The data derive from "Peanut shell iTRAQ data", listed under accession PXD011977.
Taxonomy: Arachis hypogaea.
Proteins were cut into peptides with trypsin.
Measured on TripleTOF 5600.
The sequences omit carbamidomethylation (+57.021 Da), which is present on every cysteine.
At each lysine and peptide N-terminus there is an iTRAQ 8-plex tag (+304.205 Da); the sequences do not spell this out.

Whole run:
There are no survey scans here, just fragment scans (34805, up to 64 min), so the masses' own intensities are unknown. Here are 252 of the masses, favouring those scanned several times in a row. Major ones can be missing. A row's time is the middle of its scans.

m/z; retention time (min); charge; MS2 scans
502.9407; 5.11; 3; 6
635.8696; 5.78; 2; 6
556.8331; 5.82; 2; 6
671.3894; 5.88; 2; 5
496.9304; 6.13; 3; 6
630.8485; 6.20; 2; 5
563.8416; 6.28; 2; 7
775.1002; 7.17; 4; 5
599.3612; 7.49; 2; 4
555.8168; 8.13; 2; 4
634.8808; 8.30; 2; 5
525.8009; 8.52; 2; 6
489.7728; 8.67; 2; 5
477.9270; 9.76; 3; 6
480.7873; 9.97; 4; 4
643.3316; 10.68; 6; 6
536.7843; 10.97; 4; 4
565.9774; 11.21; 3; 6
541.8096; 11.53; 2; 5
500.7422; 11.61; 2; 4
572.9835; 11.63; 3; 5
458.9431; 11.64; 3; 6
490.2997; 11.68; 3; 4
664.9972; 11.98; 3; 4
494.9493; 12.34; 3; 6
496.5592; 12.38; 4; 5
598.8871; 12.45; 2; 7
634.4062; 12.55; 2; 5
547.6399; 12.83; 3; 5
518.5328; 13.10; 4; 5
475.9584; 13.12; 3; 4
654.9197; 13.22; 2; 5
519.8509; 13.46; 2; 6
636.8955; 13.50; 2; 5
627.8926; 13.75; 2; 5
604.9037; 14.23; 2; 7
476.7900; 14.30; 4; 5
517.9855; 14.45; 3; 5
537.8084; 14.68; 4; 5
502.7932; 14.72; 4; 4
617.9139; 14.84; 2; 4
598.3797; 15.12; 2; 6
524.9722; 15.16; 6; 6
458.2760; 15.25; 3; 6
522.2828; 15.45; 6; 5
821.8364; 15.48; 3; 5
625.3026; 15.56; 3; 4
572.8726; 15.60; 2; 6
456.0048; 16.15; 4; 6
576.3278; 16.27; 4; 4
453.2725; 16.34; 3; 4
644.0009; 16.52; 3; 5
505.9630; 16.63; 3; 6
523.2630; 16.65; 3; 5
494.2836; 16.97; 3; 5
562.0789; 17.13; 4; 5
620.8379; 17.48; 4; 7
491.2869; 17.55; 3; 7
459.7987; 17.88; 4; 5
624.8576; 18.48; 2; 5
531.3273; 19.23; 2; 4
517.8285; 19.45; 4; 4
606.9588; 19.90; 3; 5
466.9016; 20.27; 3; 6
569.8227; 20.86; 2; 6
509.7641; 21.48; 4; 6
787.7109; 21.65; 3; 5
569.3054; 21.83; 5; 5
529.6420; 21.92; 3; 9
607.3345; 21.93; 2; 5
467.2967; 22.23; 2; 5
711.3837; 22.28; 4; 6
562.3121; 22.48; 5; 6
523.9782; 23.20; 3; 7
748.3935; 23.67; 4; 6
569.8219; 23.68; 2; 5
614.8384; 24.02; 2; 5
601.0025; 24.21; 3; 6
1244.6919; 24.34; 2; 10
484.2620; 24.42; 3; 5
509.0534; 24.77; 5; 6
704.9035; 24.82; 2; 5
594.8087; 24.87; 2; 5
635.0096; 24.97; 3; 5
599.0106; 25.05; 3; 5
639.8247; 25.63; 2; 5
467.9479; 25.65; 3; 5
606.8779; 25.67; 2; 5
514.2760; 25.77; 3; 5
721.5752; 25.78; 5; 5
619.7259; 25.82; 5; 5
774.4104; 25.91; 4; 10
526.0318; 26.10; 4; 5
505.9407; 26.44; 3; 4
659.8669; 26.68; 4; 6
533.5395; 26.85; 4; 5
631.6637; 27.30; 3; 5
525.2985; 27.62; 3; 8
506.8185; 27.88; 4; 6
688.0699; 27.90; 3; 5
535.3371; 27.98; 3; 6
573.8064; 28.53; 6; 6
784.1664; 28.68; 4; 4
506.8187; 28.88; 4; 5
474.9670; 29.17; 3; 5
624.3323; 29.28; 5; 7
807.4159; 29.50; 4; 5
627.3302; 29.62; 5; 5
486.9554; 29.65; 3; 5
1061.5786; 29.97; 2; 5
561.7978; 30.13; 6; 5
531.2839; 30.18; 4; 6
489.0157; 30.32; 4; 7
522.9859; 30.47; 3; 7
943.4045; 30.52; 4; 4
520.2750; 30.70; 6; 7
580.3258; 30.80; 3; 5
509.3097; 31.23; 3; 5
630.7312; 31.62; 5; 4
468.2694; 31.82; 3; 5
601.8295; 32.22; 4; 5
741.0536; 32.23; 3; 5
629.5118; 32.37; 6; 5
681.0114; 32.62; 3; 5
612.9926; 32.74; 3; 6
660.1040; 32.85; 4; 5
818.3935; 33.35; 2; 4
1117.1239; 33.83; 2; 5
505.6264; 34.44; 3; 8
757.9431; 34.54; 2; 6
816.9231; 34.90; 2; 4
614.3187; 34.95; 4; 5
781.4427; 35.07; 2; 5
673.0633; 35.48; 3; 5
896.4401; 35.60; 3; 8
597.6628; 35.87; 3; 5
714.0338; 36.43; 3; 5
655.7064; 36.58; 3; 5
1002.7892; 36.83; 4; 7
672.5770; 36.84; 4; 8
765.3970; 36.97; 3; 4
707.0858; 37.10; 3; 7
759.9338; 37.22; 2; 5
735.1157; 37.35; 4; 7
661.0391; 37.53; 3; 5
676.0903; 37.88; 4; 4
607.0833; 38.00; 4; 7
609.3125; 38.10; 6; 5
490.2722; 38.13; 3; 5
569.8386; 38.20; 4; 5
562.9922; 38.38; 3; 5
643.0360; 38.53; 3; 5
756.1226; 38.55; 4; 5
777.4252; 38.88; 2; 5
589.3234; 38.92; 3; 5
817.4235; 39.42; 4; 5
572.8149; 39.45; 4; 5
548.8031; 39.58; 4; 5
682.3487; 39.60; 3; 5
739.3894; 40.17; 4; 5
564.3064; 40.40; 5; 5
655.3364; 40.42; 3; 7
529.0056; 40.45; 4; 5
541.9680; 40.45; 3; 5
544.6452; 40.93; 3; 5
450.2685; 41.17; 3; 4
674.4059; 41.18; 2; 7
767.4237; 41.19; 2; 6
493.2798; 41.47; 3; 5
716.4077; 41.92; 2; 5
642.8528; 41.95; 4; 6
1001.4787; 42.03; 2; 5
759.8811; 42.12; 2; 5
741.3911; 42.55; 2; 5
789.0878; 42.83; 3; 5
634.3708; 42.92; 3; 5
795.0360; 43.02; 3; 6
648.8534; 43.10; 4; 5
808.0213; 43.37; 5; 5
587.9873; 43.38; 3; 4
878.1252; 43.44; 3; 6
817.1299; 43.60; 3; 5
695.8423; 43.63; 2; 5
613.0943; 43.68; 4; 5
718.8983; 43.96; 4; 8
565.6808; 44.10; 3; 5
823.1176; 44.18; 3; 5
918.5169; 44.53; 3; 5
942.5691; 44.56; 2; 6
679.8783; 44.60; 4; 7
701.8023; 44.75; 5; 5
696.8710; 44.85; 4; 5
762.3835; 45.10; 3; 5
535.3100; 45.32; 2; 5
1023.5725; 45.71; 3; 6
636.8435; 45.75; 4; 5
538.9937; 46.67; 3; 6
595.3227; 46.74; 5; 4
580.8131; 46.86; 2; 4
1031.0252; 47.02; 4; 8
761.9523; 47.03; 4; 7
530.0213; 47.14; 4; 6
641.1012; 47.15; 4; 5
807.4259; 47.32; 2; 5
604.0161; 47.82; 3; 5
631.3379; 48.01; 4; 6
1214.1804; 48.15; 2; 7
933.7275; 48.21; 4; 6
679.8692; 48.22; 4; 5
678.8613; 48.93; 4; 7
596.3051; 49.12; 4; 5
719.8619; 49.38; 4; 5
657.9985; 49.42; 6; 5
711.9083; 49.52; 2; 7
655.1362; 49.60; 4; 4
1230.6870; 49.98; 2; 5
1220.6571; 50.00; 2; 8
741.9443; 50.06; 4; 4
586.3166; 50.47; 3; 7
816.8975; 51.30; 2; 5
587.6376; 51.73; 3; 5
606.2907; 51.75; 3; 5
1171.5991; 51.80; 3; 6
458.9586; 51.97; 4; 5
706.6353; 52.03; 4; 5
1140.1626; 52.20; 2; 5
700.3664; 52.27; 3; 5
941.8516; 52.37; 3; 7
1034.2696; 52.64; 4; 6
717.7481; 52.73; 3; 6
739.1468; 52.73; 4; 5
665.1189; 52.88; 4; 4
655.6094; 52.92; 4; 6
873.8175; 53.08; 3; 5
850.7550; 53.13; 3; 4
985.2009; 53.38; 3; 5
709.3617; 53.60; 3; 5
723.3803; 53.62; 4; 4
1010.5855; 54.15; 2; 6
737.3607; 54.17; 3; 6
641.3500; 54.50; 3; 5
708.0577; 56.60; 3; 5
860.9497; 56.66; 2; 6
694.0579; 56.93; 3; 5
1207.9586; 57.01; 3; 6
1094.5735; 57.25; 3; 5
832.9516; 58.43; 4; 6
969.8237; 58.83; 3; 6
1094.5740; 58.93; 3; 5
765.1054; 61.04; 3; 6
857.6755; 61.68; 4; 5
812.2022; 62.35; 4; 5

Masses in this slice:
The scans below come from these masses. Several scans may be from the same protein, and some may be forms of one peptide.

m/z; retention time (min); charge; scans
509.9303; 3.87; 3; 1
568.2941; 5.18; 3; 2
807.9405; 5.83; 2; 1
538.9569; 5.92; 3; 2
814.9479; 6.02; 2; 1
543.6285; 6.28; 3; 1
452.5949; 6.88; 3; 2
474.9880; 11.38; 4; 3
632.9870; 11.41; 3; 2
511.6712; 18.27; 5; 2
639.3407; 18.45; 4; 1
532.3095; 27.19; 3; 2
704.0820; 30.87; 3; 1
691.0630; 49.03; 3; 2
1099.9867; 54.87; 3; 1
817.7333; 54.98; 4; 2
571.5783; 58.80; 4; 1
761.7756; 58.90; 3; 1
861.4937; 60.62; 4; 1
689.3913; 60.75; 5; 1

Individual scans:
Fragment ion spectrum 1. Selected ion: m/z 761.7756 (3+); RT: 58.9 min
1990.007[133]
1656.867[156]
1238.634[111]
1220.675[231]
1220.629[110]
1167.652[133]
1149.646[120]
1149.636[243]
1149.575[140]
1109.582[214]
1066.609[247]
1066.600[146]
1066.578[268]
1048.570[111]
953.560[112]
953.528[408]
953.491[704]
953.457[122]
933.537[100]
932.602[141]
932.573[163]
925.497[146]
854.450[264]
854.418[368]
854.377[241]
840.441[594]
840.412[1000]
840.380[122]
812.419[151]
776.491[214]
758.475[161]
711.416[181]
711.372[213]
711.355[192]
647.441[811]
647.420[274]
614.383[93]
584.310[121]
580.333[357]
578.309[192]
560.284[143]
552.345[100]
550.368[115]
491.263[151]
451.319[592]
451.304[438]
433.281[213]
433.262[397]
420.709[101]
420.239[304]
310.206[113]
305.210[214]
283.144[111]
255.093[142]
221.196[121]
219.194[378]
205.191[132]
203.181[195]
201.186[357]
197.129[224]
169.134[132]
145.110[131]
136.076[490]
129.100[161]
Ranking:
* QFMEILTALGVEPVK - 99%
Protein: GrpE protein homolog (Ahy_B06g083845, A0A444YQR0)
Peak annotations:
  451.319 y1
  552.345 a2
  580.333 b2
  647.441 y3
  711.372 b3
  758.475 y4-H2O
  776.491 y4
  840.412 b4
  932.573 y6
  953.491 b5
  1048.570 b6-H2O
  1066.600 b6
  1149.636 b7-H2O
  1167.652 b7
  1220.675 b8-H2O

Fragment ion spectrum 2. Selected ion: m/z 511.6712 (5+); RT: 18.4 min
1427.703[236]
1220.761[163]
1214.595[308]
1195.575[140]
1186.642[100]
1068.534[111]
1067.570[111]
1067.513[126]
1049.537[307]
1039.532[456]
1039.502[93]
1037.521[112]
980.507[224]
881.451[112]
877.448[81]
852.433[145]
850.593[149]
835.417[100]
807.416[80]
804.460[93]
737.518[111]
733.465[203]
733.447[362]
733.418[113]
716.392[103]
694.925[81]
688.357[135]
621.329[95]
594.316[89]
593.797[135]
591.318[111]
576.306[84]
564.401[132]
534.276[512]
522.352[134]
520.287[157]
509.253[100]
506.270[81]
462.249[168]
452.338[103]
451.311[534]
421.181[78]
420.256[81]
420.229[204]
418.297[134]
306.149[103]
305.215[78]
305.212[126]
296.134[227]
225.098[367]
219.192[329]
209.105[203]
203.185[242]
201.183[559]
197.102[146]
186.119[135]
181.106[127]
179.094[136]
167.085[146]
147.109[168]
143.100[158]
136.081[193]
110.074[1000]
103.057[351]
Ranking:
* DREFAGSFVNVSHAPNAK - 99%
Protein: Tyrosinase copper-binding domain-containing protein (Ahy_A03g011642, A0A445DRB1)
Peak annotations:
  110.074 imm H
  296.134 internal SHA
  305.212 intact tag
  420.229 b1
  451.311 y1
  462.249 b5(2+)
  506.270 y7-NH3(2+)
  522.352 y2
  534.276 b7(2+)
  688.357 b3-NH3
  733.447 y4
  807.416 b12(2+)
  835.417 b4-NH3
  852.433 b4
  980.507 b6
  1049.537 b7-H2O
  1214.595 b8
  1427.703 b10

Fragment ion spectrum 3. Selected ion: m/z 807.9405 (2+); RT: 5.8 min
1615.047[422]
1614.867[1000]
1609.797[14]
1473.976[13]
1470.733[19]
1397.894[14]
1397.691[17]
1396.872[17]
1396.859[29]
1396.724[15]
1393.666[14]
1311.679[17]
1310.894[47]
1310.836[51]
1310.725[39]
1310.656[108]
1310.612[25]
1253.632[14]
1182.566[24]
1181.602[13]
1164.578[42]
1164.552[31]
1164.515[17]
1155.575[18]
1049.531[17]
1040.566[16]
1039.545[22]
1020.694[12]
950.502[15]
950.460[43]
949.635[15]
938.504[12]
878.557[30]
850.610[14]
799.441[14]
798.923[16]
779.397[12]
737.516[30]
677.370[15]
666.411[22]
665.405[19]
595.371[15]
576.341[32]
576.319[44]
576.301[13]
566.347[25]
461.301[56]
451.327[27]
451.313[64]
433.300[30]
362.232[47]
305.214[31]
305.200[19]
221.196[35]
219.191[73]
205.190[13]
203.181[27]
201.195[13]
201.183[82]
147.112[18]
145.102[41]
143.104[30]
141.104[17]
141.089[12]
Ranking:
* GVDTSGEVDK - 99%
Protein: Tyrosinase copper-binding domain-containing protein (Ahy_A03g011642, A0A445DRB1)
Peak annotations:
  362.232 b1
  433.300 a2
  451.313 y1
  461.301 b2
  566.347 y2
  576.319 b3
  665.405 y3
  677.370 b4
  798.923 precursor-H2O(2+)
  938.504 y6
  950.460 b7
  1039.545 y7
  1049.531 b8
  1164.578 b9
  1253.632 y9
  1614.867 precursor

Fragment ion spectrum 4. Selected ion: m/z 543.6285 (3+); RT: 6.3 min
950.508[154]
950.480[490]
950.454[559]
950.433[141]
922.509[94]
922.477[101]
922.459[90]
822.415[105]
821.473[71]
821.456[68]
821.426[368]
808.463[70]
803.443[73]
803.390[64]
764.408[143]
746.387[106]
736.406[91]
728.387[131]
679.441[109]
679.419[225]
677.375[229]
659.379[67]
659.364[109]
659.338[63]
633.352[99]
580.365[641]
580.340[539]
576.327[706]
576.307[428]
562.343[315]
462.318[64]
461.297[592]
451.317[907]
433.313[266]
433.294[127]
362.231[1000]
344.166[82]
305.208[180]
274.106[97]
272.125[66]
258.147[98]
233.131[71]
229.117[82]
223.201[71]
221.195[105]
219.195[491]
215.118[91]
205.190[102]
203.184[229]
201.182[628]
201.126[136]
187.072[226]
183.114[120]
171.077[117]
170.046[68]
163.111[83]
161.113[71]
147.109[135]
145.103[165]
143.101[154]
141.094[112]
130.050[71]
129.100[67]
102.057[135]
Ranking:
* GVDTSGEVEK - 99%
Protein: a variant or close relative of Tyrosinase copper-binding domain-containing protein (Ahy_A03g011642, A0A445DRB1)
Peak annotations:
  187.072 internal GE
  229.117 internal EV
  362.231 b1
  433.313 a2
  451.317 y1
  461.297 b2
  562.343 y2-H2O
  576.327 b3
  580.365 y2
  659.364 b4-H2O
  677.375 b4
  679.419 y3
  736.406 a5
  746.387 b5-H2O
  764.408 b5
  808.463 y4
  821.426 b6
  922.477 a7
  950.480 b7

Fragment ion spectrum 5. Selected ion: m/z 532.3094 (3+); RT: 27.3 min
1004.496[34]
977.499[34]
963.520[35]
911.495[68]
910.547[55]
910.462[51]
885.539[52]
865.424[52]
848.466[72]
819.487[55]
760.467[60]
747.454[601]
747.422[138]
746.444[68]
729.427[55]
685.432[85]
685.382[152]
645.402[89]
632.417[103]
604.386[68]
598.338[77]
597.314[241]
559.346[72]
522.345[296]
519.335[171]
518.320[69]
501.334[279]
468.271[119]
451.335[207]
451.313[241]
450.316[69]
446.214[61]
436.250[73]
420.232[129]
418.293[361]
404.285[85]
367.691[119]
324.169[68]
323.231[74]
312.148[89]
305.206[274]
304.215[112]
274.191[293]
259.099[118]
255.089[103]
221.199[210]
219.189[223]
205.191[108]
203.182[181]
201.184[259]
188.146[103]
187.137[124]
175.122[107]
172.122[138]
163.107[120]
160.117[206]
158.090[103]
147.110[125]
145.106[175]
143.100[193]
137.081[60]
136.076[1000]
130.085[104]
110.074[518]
Ranking:
* LTLDYYAK - 99%
Protein: Peroxidase (Ahy_B06g085187, A0A444YTT6)
Peak annotations:
  136.076 imm Y
  137.081 imm Y iso1
  418.293 b1
  451.313 y1
  501.334 b2-H2O
  519.335 b2
  522.345 y2
  632.417 b3
  685.432 y3
  729.427 b4-H2O
  747.454 b4
  848.466 y4
  963.520 y5

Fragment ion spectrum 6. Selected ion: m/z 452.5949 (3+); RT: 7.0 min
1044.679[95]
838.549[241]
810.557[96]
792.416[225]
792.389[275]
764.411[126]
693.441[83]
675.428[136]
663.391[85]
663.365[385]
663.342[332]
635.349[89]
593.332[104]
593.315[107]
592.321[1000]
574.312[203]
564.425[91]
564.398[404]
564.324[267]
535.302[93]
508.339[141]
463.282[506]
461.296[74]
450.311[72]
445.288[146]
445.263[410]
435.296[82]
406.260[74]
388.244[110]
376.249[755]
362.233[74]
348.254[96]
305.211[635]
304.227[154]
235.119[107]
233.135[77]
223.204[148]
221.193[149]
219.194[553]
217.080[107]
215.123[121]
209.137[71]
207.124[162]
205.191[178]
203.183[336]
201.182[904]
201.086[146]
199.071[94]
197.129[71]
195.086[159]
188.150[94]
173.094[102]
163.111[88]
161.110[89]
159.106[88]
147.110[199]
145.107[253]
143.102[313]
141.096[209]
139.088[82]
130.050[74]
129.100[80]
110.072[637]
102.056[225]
Ranking:
* AESAELK - 40%
Protein: Transposase, Ptta/En/Spm, plant (Ahy_A07g036265, A0A445CFQ0), if the peptide is right
Peak annotations:
  102.056 imm E
  305.211 intact tag
  348.254 a1
  376.249 b1
  564.324 a3
  564.398 y2
  574.312 b3-H2O
  592.321 b3
  663.365 b4
  675.428 y3-H2O
  693.441 y3
  764.411 a5
  792.416 b5

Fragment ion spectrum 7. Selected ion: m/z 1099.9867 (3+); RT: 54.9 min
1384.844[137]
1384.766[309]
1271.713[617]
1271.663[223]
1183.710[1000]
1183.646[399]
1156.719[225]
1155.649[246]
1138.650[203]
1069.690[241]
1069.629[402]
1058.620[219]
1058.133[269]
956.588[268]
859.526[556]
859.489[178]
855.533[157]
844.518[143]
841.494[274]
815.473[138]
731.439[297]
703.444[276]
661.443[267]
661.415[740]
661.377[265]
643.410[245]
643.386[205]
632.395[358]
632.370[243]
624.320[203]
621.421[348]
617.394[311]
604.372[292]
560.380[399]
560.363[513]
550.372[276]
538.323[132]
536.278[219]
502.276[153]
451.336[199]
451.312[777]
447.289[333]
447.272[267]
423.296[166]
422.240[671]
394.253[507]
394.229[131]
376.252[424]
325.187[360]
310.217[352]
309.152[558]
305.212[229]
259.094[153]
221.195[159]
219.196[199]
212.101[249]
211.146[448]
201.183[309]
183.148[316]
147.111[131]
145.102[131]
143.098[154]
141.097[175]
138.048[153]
Ranking:
* AALTPTPLNPPNLPLVLN[+0.9840]SITSFAVK - 75%
* AALTPTPLNPPNLPLVLNSITSFAVK as its M+1 isotope - 10%
The 1 Da shift has two readings: isotope or deamidation.
Protein: a variant or close relative of Tyrosinase copper-binding domain-containing protein (Ahy_A03g011642, A0A445DRB1)
Peak annotations, assuming the first:
  305.212 intact tag
  310.217 internal PLV
  325.187 internal PLN
  376.252 b1
  422.240 internal PLNP
  423.296 internal LPLV
  447.289 b2
  451.312 y1
  538.323 internal PLVLN[+0.9840]
  560.363 b3
  621.421 y3
  643.410 b4-H2O
  661.415 b4
  841.494 b6-H2O
  855.533 y5
  859.526 b6
  956.588 b7
  1058.133 y17(2+)
  1183.710 b9
  1271.713 y9

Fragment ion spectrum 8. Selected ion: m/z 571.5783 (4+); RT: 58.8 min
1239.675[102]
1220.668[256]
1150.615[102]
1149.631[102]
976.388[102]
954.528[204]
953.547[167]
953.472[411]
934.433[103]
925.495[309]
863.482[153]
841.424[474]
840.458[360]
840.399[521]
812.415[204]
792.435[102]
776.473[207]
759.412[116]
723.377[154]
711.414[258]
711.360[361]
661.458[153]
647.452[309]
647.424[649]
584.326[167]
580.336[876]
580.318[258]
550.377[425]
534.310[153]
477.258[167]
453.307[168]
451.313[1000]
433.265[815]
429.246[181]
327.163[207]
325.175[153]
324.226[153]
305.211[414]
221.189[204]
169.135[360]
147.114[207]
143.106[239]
The same neutral mass as scan 1, at another charge and at about the same time. Shared peaks include scan 1's b2, b3, b4, y1, y3 and y4.
Ranking:
* QFMEILTALGVEPVK - 90%
Protein: GrpE protein homolog (Ahy_B06g083845, A0A444YQR0)
Peak annotations:
  305.211 intact tag
  324.226 y3(2+)
  433.265 b1
  451.313 y1
  550.377 y2
  580.336 b2
  647.452 y3
  711.360 b3
  776.473 y4
  812.415 a4
  840.399 b4
  1149.631 b7-H2O
  1150.615 b7-NH3
  1220.668 b8-H2O

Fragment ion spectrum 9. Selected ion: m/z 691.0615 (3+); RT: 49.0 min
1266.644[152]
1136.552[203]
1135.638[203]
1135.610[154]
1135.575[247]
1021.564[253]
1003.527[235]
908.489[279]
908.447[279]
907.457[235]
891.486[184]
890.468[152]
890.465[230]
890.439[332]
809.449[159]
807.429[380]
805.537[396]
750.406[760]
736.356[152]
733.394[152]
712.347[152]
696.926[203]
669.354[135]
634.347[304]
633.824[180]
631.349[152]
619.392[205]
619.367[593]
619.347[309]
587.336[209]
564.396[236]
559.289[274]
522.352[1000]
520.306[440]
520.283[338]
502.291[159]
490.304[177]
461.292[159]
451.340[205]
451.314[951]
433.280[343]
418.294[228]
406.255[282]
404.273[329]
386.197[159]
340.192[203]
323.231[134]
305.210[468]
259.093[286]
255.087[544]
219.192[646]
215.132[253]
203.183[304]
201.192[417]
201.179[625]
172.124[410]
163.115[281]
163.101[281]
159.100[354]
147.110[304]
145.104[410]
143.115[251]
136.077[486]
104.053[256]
Ranking:
* TNVMGTLNMLGLAK - 99%
Protein: UDP-glucuronate decarboxylase (Ahy_B06g082082, A0A444YMX1)
Peak annotations:
  104.053 imm M
  305.210 intact tag
  406.255 b1
  451.314 y1
  502.291 b2-H2O
  520.306 b2
  522.352 y2
  619.367 b3
  733.394 b4-NH3
  750.406 b4
  805.537 y5
  807.429 b5
  890.468 b6-H2O
  908.489 b6
  1021.564 b7
  1135.610 b8
  1266.644 b9

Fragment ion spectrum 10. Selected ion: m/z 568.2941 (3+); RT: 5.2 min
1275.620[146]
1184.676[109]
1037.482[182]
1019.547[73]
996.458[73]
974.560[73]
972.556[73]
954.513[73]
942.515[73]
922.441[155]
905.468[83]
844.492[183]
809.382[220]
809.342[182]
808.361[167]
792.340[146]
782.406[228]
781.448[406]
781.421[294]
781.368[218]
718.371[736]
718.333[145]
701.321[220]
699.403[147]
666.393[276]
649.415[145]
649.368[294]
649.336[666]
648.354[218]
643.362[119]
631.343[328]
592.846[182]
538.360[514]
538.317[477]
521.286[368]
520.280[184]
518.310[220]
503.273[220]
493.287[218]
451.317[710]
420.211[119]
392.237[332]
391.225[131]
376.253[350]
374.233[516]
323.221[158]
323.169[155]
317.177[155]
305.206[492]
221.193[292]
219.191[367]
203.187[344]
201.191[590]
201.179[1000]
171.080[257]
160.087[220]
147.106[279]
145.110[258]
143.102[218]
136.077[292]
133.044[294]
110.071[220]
Ranking:
* SEQCLDQSK - 98%
Protein: Tyrosinase copper-binding domain-containing protein (Ahy_A03g011642, A0A445DRB1)
Peak annotations:
  133.044 imm C(cam)
  391.225 y4(2+)
  392.237 b1
  451.317 y1
  493.287 a2
  503.273 b2-H2O
  521.286 b2
  538.360 y2
  631.343 b3-H2O
  649.336 b3
  781.448 y4
  792.340 b4-NH3
  809.382 b4
  1037.482 b6

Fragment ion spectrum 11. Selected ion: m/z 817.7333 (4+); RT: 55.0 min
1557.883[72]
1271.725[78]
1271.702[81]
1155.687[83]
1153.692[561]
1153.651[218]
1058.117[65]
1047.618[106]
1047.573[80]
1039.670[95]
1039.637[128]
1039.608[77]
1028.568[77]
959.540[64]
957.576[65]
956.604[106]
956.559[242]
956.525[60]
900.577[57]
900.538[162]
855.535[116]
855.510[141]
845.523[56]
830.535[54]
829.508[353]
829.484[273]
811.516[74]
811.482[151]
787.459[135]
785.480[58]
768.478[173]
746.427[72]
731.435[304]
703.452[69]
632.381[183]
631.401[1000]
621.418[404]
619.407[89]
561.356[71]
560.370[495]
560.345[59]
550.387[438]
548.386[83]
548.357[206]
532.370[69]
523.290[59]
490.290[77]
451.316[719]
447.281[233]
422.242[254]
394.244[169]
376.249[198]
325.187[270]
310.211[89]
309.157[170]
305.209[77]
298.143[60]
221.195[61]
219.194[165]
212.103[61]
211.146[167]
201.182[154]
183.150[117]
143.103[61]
Ranking:
* AALAPTPLNPPNLPLVLN[+0.9840]SITSFAVK - 70%
* AALAPTPLNPPNLPLVLNSITSFAVK as its M+1 isotope - 10%
* AALAPTPLNPPN[+0.9840]LPLVLNSITSFAVK - 10%
Protein: Tyrosinase copper-binding domain-containing protein (Ahy_A03g011642, A0A445DRB1)
Peak annotations, assuming the first:
  212.103 internal NP
  305.209 intact tag
  310.211 internal PLV
  325.187 internal PLN
  376.249 b1
  447.281 b2
  451.316 y1
  532.370 a3
  550.387 y2
  560.370 b3
  621.418 y3
  631.401 b4
  768.478 y4
  829.508 b6
  855.535 y5
  956.559 y6
  1039.637 b8
  1058.117 y17(2+)
  1153.692 b9
  1271.725 y9
  1557.883 b13-NH3

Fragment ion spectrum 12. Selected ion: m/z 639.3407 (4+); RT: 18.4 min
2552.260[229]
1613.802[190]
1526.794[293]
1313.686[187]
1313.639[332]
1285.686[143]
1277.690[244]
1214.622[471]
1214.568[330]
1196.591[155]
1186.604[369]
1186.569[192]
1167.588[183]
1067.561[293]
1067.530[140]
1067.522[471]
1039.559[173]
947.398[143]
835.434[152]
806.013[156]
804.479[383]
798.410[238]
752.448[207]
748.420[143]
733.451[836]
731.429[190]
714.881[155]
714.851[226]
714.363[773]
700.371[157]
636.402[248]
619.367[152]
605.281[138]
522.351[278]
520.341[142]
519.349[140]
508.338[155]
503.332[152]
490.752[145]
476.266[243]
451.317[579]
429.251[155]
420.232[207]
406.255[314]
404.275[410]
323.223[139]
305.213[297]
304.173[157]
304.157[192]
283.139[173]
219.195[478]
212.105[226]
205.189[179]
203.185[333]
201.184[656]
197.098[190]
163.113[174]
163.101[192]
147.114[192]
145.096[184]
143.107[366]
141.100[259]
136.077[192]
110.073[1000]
The same neutral mass as scan 2, at another charge and at about the same time. The peaks in common include scan 2's b1, b8, y1, y2 and y4.
Ranking:
* DREFAGSFVNVSHAPNAK - 99%
Protein: Tyrosinase copper-binding domain-containing protein (Ahy_A03g011642, A0A445DRB1)
Peak annotations:
  110.073 imm H
  283.139 internal APN
  305.213 intact tag
  420.232 b1
  451.317 y1
  490.752 b6(2+)
  522.351 y2
  619.367 y3-NH3
  636.402 y3
  714.363 b10(2+)
  733.451 y4
  798.410 b12-H2O(2+)
  804.479 y5
  835.434 b4-NH3
  1067.530 b7
  1196.591 b8-H2O
  1214.622 b8
  1285.686 a9
  1313.686 b9
  1526.794 b11
  1613.802 b12

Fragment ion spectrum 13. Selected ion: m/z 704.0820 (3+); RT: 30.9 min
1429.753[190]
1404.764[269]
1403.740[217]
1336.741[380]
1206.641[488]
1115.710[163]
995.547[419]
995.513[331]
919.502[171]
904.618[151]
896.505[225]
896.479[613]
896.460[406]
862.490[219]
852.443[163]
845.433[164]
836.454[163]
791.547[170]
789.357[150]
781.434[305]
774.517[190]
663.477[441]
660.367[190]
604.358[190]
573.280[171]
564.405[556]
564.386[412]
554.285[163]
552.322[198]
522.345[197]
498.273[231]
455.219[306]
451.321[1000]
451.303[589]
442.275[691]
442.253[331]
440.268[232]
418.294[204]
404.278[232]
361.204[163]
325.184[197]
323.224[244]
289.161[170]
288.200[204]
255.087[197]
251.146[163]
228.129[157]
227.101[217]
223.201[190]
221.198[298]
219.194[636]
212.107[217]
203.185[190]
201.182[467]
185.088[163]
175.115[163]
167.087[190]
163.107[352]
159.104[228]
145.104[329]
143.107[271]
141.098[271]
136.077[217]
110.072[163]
Ranking:
* HPEIDVPNLQVIK - 99%
Protein: Plectin/eS10 N-terminal domain-containing protein (Ahy_A05g022447, A0A445D0P5)
Peak annotations:
  110.072 imm H
  442.275 b1
  451.321 y1
  498.273 b6(2+)
  554.285 internal PEIDV
  564.405 y2
  660.367 b9(2+)
  663.477 y3
  774.517 y4-NH3
  896.479 b5
  904.618 y5
  995.547 b6
  1115.710 y7
  1206.641 b8
  1429.753 b10-H2O

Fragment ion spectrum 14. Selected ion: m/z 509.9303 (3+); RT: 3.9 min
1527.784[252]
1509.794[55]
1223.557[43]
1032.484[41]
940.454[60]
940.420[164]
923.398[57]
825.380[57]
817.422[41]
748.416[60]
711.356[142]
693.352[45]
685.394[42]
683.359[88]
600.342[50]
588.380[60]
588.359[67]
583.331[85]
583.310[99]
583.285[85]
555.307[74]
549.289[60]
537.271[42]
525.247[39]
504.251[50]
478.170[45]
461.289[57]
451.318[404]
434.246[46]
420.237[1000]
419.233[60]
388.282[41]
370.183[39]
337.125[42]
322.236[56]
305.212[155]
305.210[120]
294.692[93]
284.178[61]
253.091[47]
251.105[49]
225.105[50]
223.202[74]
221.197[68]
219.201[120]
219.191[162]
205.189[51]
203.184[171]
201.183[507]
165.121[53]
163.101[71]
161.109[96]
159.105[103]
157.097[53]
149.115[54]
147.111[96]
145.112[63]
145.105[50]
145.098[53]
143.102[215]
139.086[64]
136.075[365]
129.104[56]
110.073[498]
Ranking:
* DYQNDHK - 95%
Protein: Mitochondrial outer membrane protein porin (Ahy_A03g010952, A0A445DP69)
Peak annotations:
  110.073 imm H
  136.075 imm Y
  253.091 internal DH
  294.692 y2(2+)
  305.212 intact tag
  420.237 b1
  451.318 y1
  555.307 a2
  583.310 b2
  588.380 y2
  683.359 a3
  685.394 y3-H2O
  693.352 b3-H2O
  711.356 b3
  923.398 b5-NH3
  940.420 b5

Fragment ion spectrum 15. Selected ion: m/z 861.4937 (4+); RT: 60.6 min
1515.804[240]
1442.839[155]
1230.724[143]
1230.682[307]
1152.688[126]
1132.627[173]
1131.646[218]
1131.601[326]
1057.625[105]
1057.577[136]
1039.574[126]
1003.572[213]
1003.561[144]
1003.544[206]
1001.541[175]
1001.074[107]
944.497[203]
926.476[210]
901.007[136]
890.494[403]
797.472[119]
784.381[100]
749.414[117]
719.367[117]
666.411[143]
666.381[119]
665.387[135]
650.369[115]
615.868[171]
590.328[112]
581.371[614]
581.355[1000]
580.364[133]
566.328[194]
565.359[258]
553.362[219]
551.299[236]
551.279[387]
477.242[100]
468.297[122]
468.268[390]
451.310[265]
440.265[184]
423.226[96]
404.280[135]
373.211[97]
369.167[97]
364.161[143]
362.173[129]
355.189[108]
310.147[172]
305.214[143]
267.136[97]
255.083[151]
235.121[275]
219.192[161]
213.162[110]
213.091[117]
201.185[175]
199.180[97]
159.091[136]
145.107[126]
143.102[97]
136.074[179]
Ranking:
* YLPPDLQVVLISATLPHEILEMTNK - 99%
Protein: RNA helicase (Ahy_B04g070458, A0A444ZH12)
Peak annotations:
  136.074 imm Y
  364.161 internal PHE
  451.310 y1
  468.268 b1
  477.242 internal LPHE
  551.279 internal PPDLQ
  553.362 a2
  565.359 y2
  581.355 b2
  590.328 internal PHEIL
  666.411 y3
  719.367 internal PHEILE
  749.414 y10-H2O(2+)
  890.494 b5
  901.007 y13(2+)
  926.476 y5
  944.497 y14(2+)
  1003.572 b6
  1039.574 y6
  1057.577 y16(2+)
  1131.646 b7
  1230.724 b8
  1442.839 b10
  1515.804 y10

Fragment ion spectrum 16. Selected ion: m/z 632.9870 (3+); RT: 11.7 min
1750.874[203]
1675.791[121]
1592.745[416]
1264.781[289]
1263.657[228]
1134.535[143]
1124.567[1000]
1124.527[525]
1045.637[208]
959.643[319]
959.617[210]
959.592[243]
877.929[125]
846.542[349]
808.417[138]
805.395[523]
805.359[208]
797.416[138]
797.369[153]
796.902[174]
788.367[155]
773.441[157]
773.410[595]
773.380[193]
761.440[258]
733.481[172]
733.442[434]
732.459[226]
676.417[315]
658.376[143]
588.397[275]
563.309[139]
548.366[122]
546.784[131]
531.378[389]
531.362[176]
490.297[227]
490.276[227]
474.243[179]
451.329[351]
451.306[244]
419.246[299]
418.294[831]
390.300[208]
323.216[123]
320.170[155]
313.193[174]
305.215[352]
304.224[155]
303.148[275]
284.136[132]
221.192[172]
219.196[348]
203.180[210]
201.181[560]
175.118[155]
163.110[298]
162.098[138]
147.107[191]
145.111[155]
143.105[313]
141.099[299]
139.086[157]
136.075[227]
Ranking:
* GGAPADYRPSFGGAGGR - 75%
Protein: Plectin/eS10 N-terminal domain-containing protein (Ahy_A05g022447, A0A445D0P5), if the peptide is right
Peak annotations:
  136.075 imm Y
  175.118 y1
  305.215 intact tag
  474.243 y6
  490.297 b3
  546.784 b8(2+)
  658.376 b5
  773.410 b6
  788.367 y9-NH3
  805.395 y9
  1124.567 y11

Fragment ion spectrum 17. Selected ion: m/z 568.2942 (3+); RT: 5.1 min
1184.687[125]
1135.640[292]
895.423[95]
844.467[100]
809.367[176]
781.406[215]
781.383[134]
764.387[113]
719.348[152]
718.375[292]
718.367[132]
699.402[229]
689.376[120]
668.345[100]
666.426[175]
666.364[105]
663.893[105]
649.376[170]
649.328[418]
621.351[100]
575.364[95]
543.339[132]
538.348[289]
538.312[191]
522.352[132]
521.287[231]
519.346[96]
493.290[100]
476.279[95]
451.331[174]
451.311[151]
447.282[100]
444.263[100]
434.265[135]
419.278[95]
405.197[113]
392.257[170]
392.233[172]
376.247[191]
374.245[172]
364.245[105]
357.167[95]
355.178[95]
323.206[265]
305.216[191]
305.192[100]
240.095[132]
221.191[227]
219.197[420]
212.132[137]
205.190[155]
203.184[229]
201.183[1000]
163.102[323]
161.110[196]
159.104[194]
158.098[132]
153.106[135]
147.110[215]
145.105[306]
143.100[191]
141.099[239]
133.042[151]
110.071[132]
The same precursor as scan 10 and at about the same time. Shared peaks include that scan's b2, b4, y1 and y2.
Ranking:
* SEQCLDQSK - 65%
Protein: Tyrosinase copper-binding domain-containing protein (Ahy_A03g011642, A0A445DRB1), if the peptide is right
Peak annotations:
  133.042 imm C(cam)
  364.245 a1
  451.311 y1
  493.290 a2
  521.287 b2
  538.348 y2
  621.351 a3
  649.376 y3-NH3
  781.383 a4
  809.367 b4

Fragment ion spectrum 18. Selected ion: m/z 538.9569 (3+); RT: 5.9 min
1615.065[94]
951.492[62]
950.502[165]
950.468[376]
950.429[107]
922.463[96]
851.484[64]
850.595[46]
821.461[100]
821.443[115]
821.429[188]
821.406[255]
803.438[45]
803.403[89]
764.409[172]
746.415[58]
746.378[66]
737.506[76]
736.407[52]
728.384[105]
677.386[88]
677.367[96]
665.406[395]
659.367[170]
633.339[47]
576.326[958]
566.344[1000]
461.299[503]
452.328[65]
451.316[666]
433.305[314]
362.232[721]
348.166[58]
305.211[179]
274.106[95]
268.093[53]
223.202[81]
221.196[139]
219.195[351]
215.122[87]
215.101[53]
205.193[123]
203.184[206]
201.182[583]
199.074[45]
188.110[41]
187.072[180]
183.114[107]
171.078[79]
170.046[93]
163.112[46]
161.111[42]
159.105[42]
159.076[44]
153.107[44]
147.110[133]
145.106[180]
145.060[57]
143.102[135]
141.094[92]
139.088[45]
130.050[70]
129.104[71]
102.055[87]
Same neutral mass as scan 3, in a different charge state and at about the same time. The peaks in common include scan 3's b1, b2, b3, b4, b7, y1, y2 and y3.
Ranking:
* GVDTSGEVDK - 99%
Protein: Tyrosinase copper-binding domain-containing protein (Ahy_A03g011642, A0A445DRB1)
Peak annotations:
  102.055 imm E
  145.060 internal SG
  159.076 internal GE-CO
  187.072 internal GE
  215.101 internal VD
  305.211 intact tag
  362.232 b1
  433.305 a2
  451.316 y1
  461.299 b2
  566.344 y2
  576.326 b3
  659.367 b4-H2O
  665.406 y3
  677.386 b4
  736.407 a5
  764.409 b5
  803.403 b6-H2O
  821.429 b6
  851.484 y5
  950.468 b7

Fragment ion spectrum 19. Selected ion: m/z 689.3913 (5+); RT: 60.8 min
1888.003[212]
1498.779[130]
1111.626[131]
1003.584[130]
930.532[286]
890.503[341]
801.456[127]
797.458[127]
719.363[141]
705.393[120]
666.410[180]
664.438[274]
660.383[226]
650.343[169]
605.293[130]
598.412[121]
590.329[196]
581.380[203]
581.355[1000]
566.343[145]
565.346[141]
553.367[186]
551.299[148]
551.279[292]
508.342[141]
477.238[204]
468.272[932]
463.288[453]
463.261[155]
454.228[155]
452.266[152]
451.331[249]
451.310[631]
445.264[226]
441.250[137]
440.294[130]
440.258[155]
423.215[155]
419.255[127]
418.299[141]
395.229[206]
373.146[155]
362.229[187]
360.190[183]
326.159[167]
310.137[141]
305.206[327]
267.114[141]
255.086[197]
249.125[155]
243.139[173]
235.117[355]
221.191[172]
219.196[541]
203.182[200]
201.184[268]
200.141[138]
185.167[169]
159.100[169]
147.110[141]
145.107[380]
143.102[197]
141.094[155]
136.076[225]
Same neutral mass as scan 15, at another charge and at about the same time. The peaks in common include scan 15's b1, b2, b5, b6, y1, y2 and y3.
Ranking:
* YLPPDLQVVLISATLPHEILEMTNK - 90%
Protein: RNA helicase (Ahy_B04g070458, A0A444ZH12)
Peak annotations:
  136.076 imm Y
  310.137 internal PPD
  451.310 y1
  454.228 internal PDLQ
  468.272 b1
  551.279 internal PPDLQ
  553.367 a2
  565.346 y2
  581.355 b2
  590.329 internal PHEIL
  650.343 internal PPDLQV
  666.410 y3
  705.393 y16(3+)
  719.363 internal PHEILE
  797.458 y4
  890.503 b5
  1003.584 b6
  1498.779 y10-NH3
  1888.003 y14

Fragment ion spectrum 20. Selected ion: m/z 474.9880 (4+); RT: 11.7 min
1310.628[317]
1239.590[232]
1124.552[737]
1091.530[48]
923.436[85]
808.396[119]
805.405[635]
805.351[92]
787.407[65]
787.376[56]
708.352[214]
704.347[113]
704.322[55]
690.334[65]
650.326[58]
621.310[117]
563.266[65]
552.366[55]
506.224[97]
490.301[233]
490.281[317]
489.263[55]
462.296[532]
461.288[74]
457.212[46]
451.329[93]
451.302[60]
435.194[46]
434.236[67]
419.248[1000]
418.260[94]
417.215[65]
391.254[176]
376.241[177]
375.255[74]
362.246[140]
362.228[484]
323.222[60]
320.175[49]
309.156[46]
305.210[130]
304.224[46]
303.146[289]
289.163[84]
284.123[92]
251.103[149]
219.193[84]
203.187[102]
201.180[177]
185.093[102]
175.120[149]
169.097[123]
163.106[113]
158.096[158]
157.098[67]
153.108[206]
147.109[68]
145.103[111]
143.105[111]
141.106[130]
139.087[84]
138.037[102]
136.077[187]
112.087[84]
Ranking:
* GGAPADYRPSFGGAGGR - 99%
Protein: Plectin/eS10 N-terminal domain-containing protein (Ahy_A05g022447, A0A445D0P5)
Peak annotations:
  112.087 imm R-NH3
  136.077 imm Y
  157.098 internal PS-CO
  169.097 internal AP
  175.120 y1
  185.093 internal PS
  284.123 internal PAD
  289.163 y3
  320.175 internal YR
  362.228 b1
  391.254 a2
  417.215 y5
  419.248 b2
  457.212 y6-NH3
  462.296 a3
  490.301 b3
  621.310 y7
  690.334 y8-H2O
  704.347 y14(2+)
  708.352 y8
  787.376 y9-H2O
  805.405 y9
  1124.552 y11
  1239.590 y12
  1310.628 y13

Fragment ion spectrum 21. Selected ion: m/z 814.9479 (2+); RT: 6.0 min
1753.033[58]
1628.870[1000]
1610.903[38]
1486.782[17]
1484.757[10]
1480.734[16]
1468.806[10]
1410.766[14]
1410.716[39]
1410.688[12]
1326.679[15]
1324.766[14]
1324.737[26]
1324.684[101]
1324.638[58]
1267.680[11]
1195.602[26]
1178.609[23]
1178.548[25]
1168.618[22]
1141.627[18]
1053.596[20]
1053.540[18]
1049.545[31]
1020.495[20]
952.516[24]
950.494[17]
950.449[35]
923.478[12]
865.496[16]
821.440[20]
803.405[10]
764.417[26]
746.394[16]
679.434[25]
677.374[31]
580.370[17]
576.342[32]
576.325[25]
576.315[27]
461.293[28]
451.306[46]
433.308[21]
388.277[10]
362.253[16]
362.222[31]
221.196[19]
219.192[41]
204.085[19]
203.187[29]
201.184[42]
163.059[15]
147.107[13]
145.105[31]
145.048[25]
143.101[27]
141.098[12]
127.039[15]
Same neutral mass as scan 4, at another charge and at about the same time. Shared peaks include scan 4's b3, b4, b5, b6, b7, y2 and y3.
Ranking:
* GVDTSGEVEK - 90%
Protein: a variant or close relative of Tyrosinase copper-binding domain-containing protein (Ahy_A03g011642, A0A445DRB1)
Peak annotations:
  433.308 a2
  576.325 b3
  580.370 y2
  677.374 b4
  679.434 y3
  746.394 b5-H2O
  764.417 b5
  803.405 b6-H2O
  821.440 b6
  865.496 y5
  950.494 b7
  952.516 y6
  1049.545 b8
  1053.596 y7
  1168.618 y8
  1178.609 b9
  1267.680 y9

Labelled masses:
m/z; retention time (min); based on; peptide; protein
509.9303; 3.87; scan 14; DYQNDHK; Mitochondrial outer membrane protein porin (A0A445DP69)
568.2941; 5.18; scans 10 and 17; SEQCLDQSK; Tyrosinase copper-binding domain-containing protein (A0A445DRB1)
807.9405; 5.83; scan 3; GVDTSGEVDK; Tyrosinase copper-binding domain-containing protein (A0A445DRB1)
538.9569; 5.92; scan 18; GVDTSGEVDK; Tyrosinase copper-binding domain-containing protein (A0A445DRB1)
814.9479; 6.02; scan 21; GVDTSGEVEK; a variant or close relative of Tyrosinase copper-binding domain-containing protein (A0A445DRB1)
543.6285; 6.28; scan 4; GVDTSGEVEK; a variant or close relative of Tyrosinase copper-binding domain-containing protein (A0A445DRB1)
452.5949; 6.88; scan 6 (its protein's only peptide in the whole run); AESAELK (only a guess); Transposase, Ptta/En/Spm, plant (A0A445CFQ0), if the peptide is right (rests on one peptide)
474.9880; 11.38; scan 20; GGAPADYRPSFGGAGGR; Plectin/eS10 N-terminal domain-containing protein (A0A445D0P5)
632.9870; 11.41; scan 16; GGAPADYRPSFGGAGGR (uncertain); Plectin/eS10 N-terminal domain-containing protein (A0A445D0P5), if the peptide is right
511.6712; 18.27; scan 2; DREFAGSFVNVSHAPNAK; Tyrosinase copper-binding domain-containing protein (A0A445DRB1)
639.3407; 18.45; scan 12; DREFAGSFVNVSHAPNAK; Tyrosinase copper-binding domain-containing protein (A0A445DRB1)
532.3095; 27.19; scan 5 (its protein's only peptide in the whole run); LTLDYYAK; Peroxidase (A0A444YTT6) (rests on one peptide)
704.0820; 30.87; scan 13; HPEIDVPNLQVIK; Plectin/eS10 N-terminal domain-containing protein (A0A445D0P5)
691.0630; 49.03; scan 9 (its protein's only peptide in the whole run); TNVMGTLNMLGLAK; UDP-glucuronate decarboxylase (A0A444YMX1) (rests on one peptide)
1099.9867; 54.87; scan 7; AALTPTPLNPPNLPLVLN[+0.9840]SITSFAVK (uncertain); a variant or close relative of Tyrosinase copper-binding domain-containing protein (A0A445DRB1)
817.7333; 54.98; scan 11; AALAPTPLNPPNLPLVLN[+0.9840]SITSFAVK (modification uncertain); Tyrosinase copper-binding domain-containing protein (A0A445DRB1)
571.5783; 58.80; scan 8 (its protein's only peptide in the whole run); QFMEILTALGVEPVK; GrpE protein homolog (A0A444YQR0) (rests on one peptide)
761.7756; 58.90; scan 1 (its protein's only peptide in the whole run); QFMEILTALGVEPVK; GrpE protein homolog (A0A444YQR0) (rests on one peptide)
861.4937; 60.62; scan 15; YLPPDLQVVLISATLPHEILEMTNK; RNA helicase (A0A444ZH12)
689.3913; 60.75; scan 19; YLPPDLQVVLISATLPHEILEMTNK; RNA helicase (A0A444ZH12)

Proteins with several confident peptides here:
- Scans 2, 3, 4, 7, 10, 11, 12, 18 and 21: 6 peptides of Tyrosinase copper-binding domain-containing protein (Ahy_A03g011642, A0A445DRB1) or of its close relatives. Scan 17 may belong here too.
- Scans 13 and 20: 2 peptides of Plectin/eS10 N-terminal domain-containing protein (Ahy_A05g022447, A0A445D0P5). These scans cover residues 32-44 and 144-160 of its 181 residues. Scan 16 may belong here too.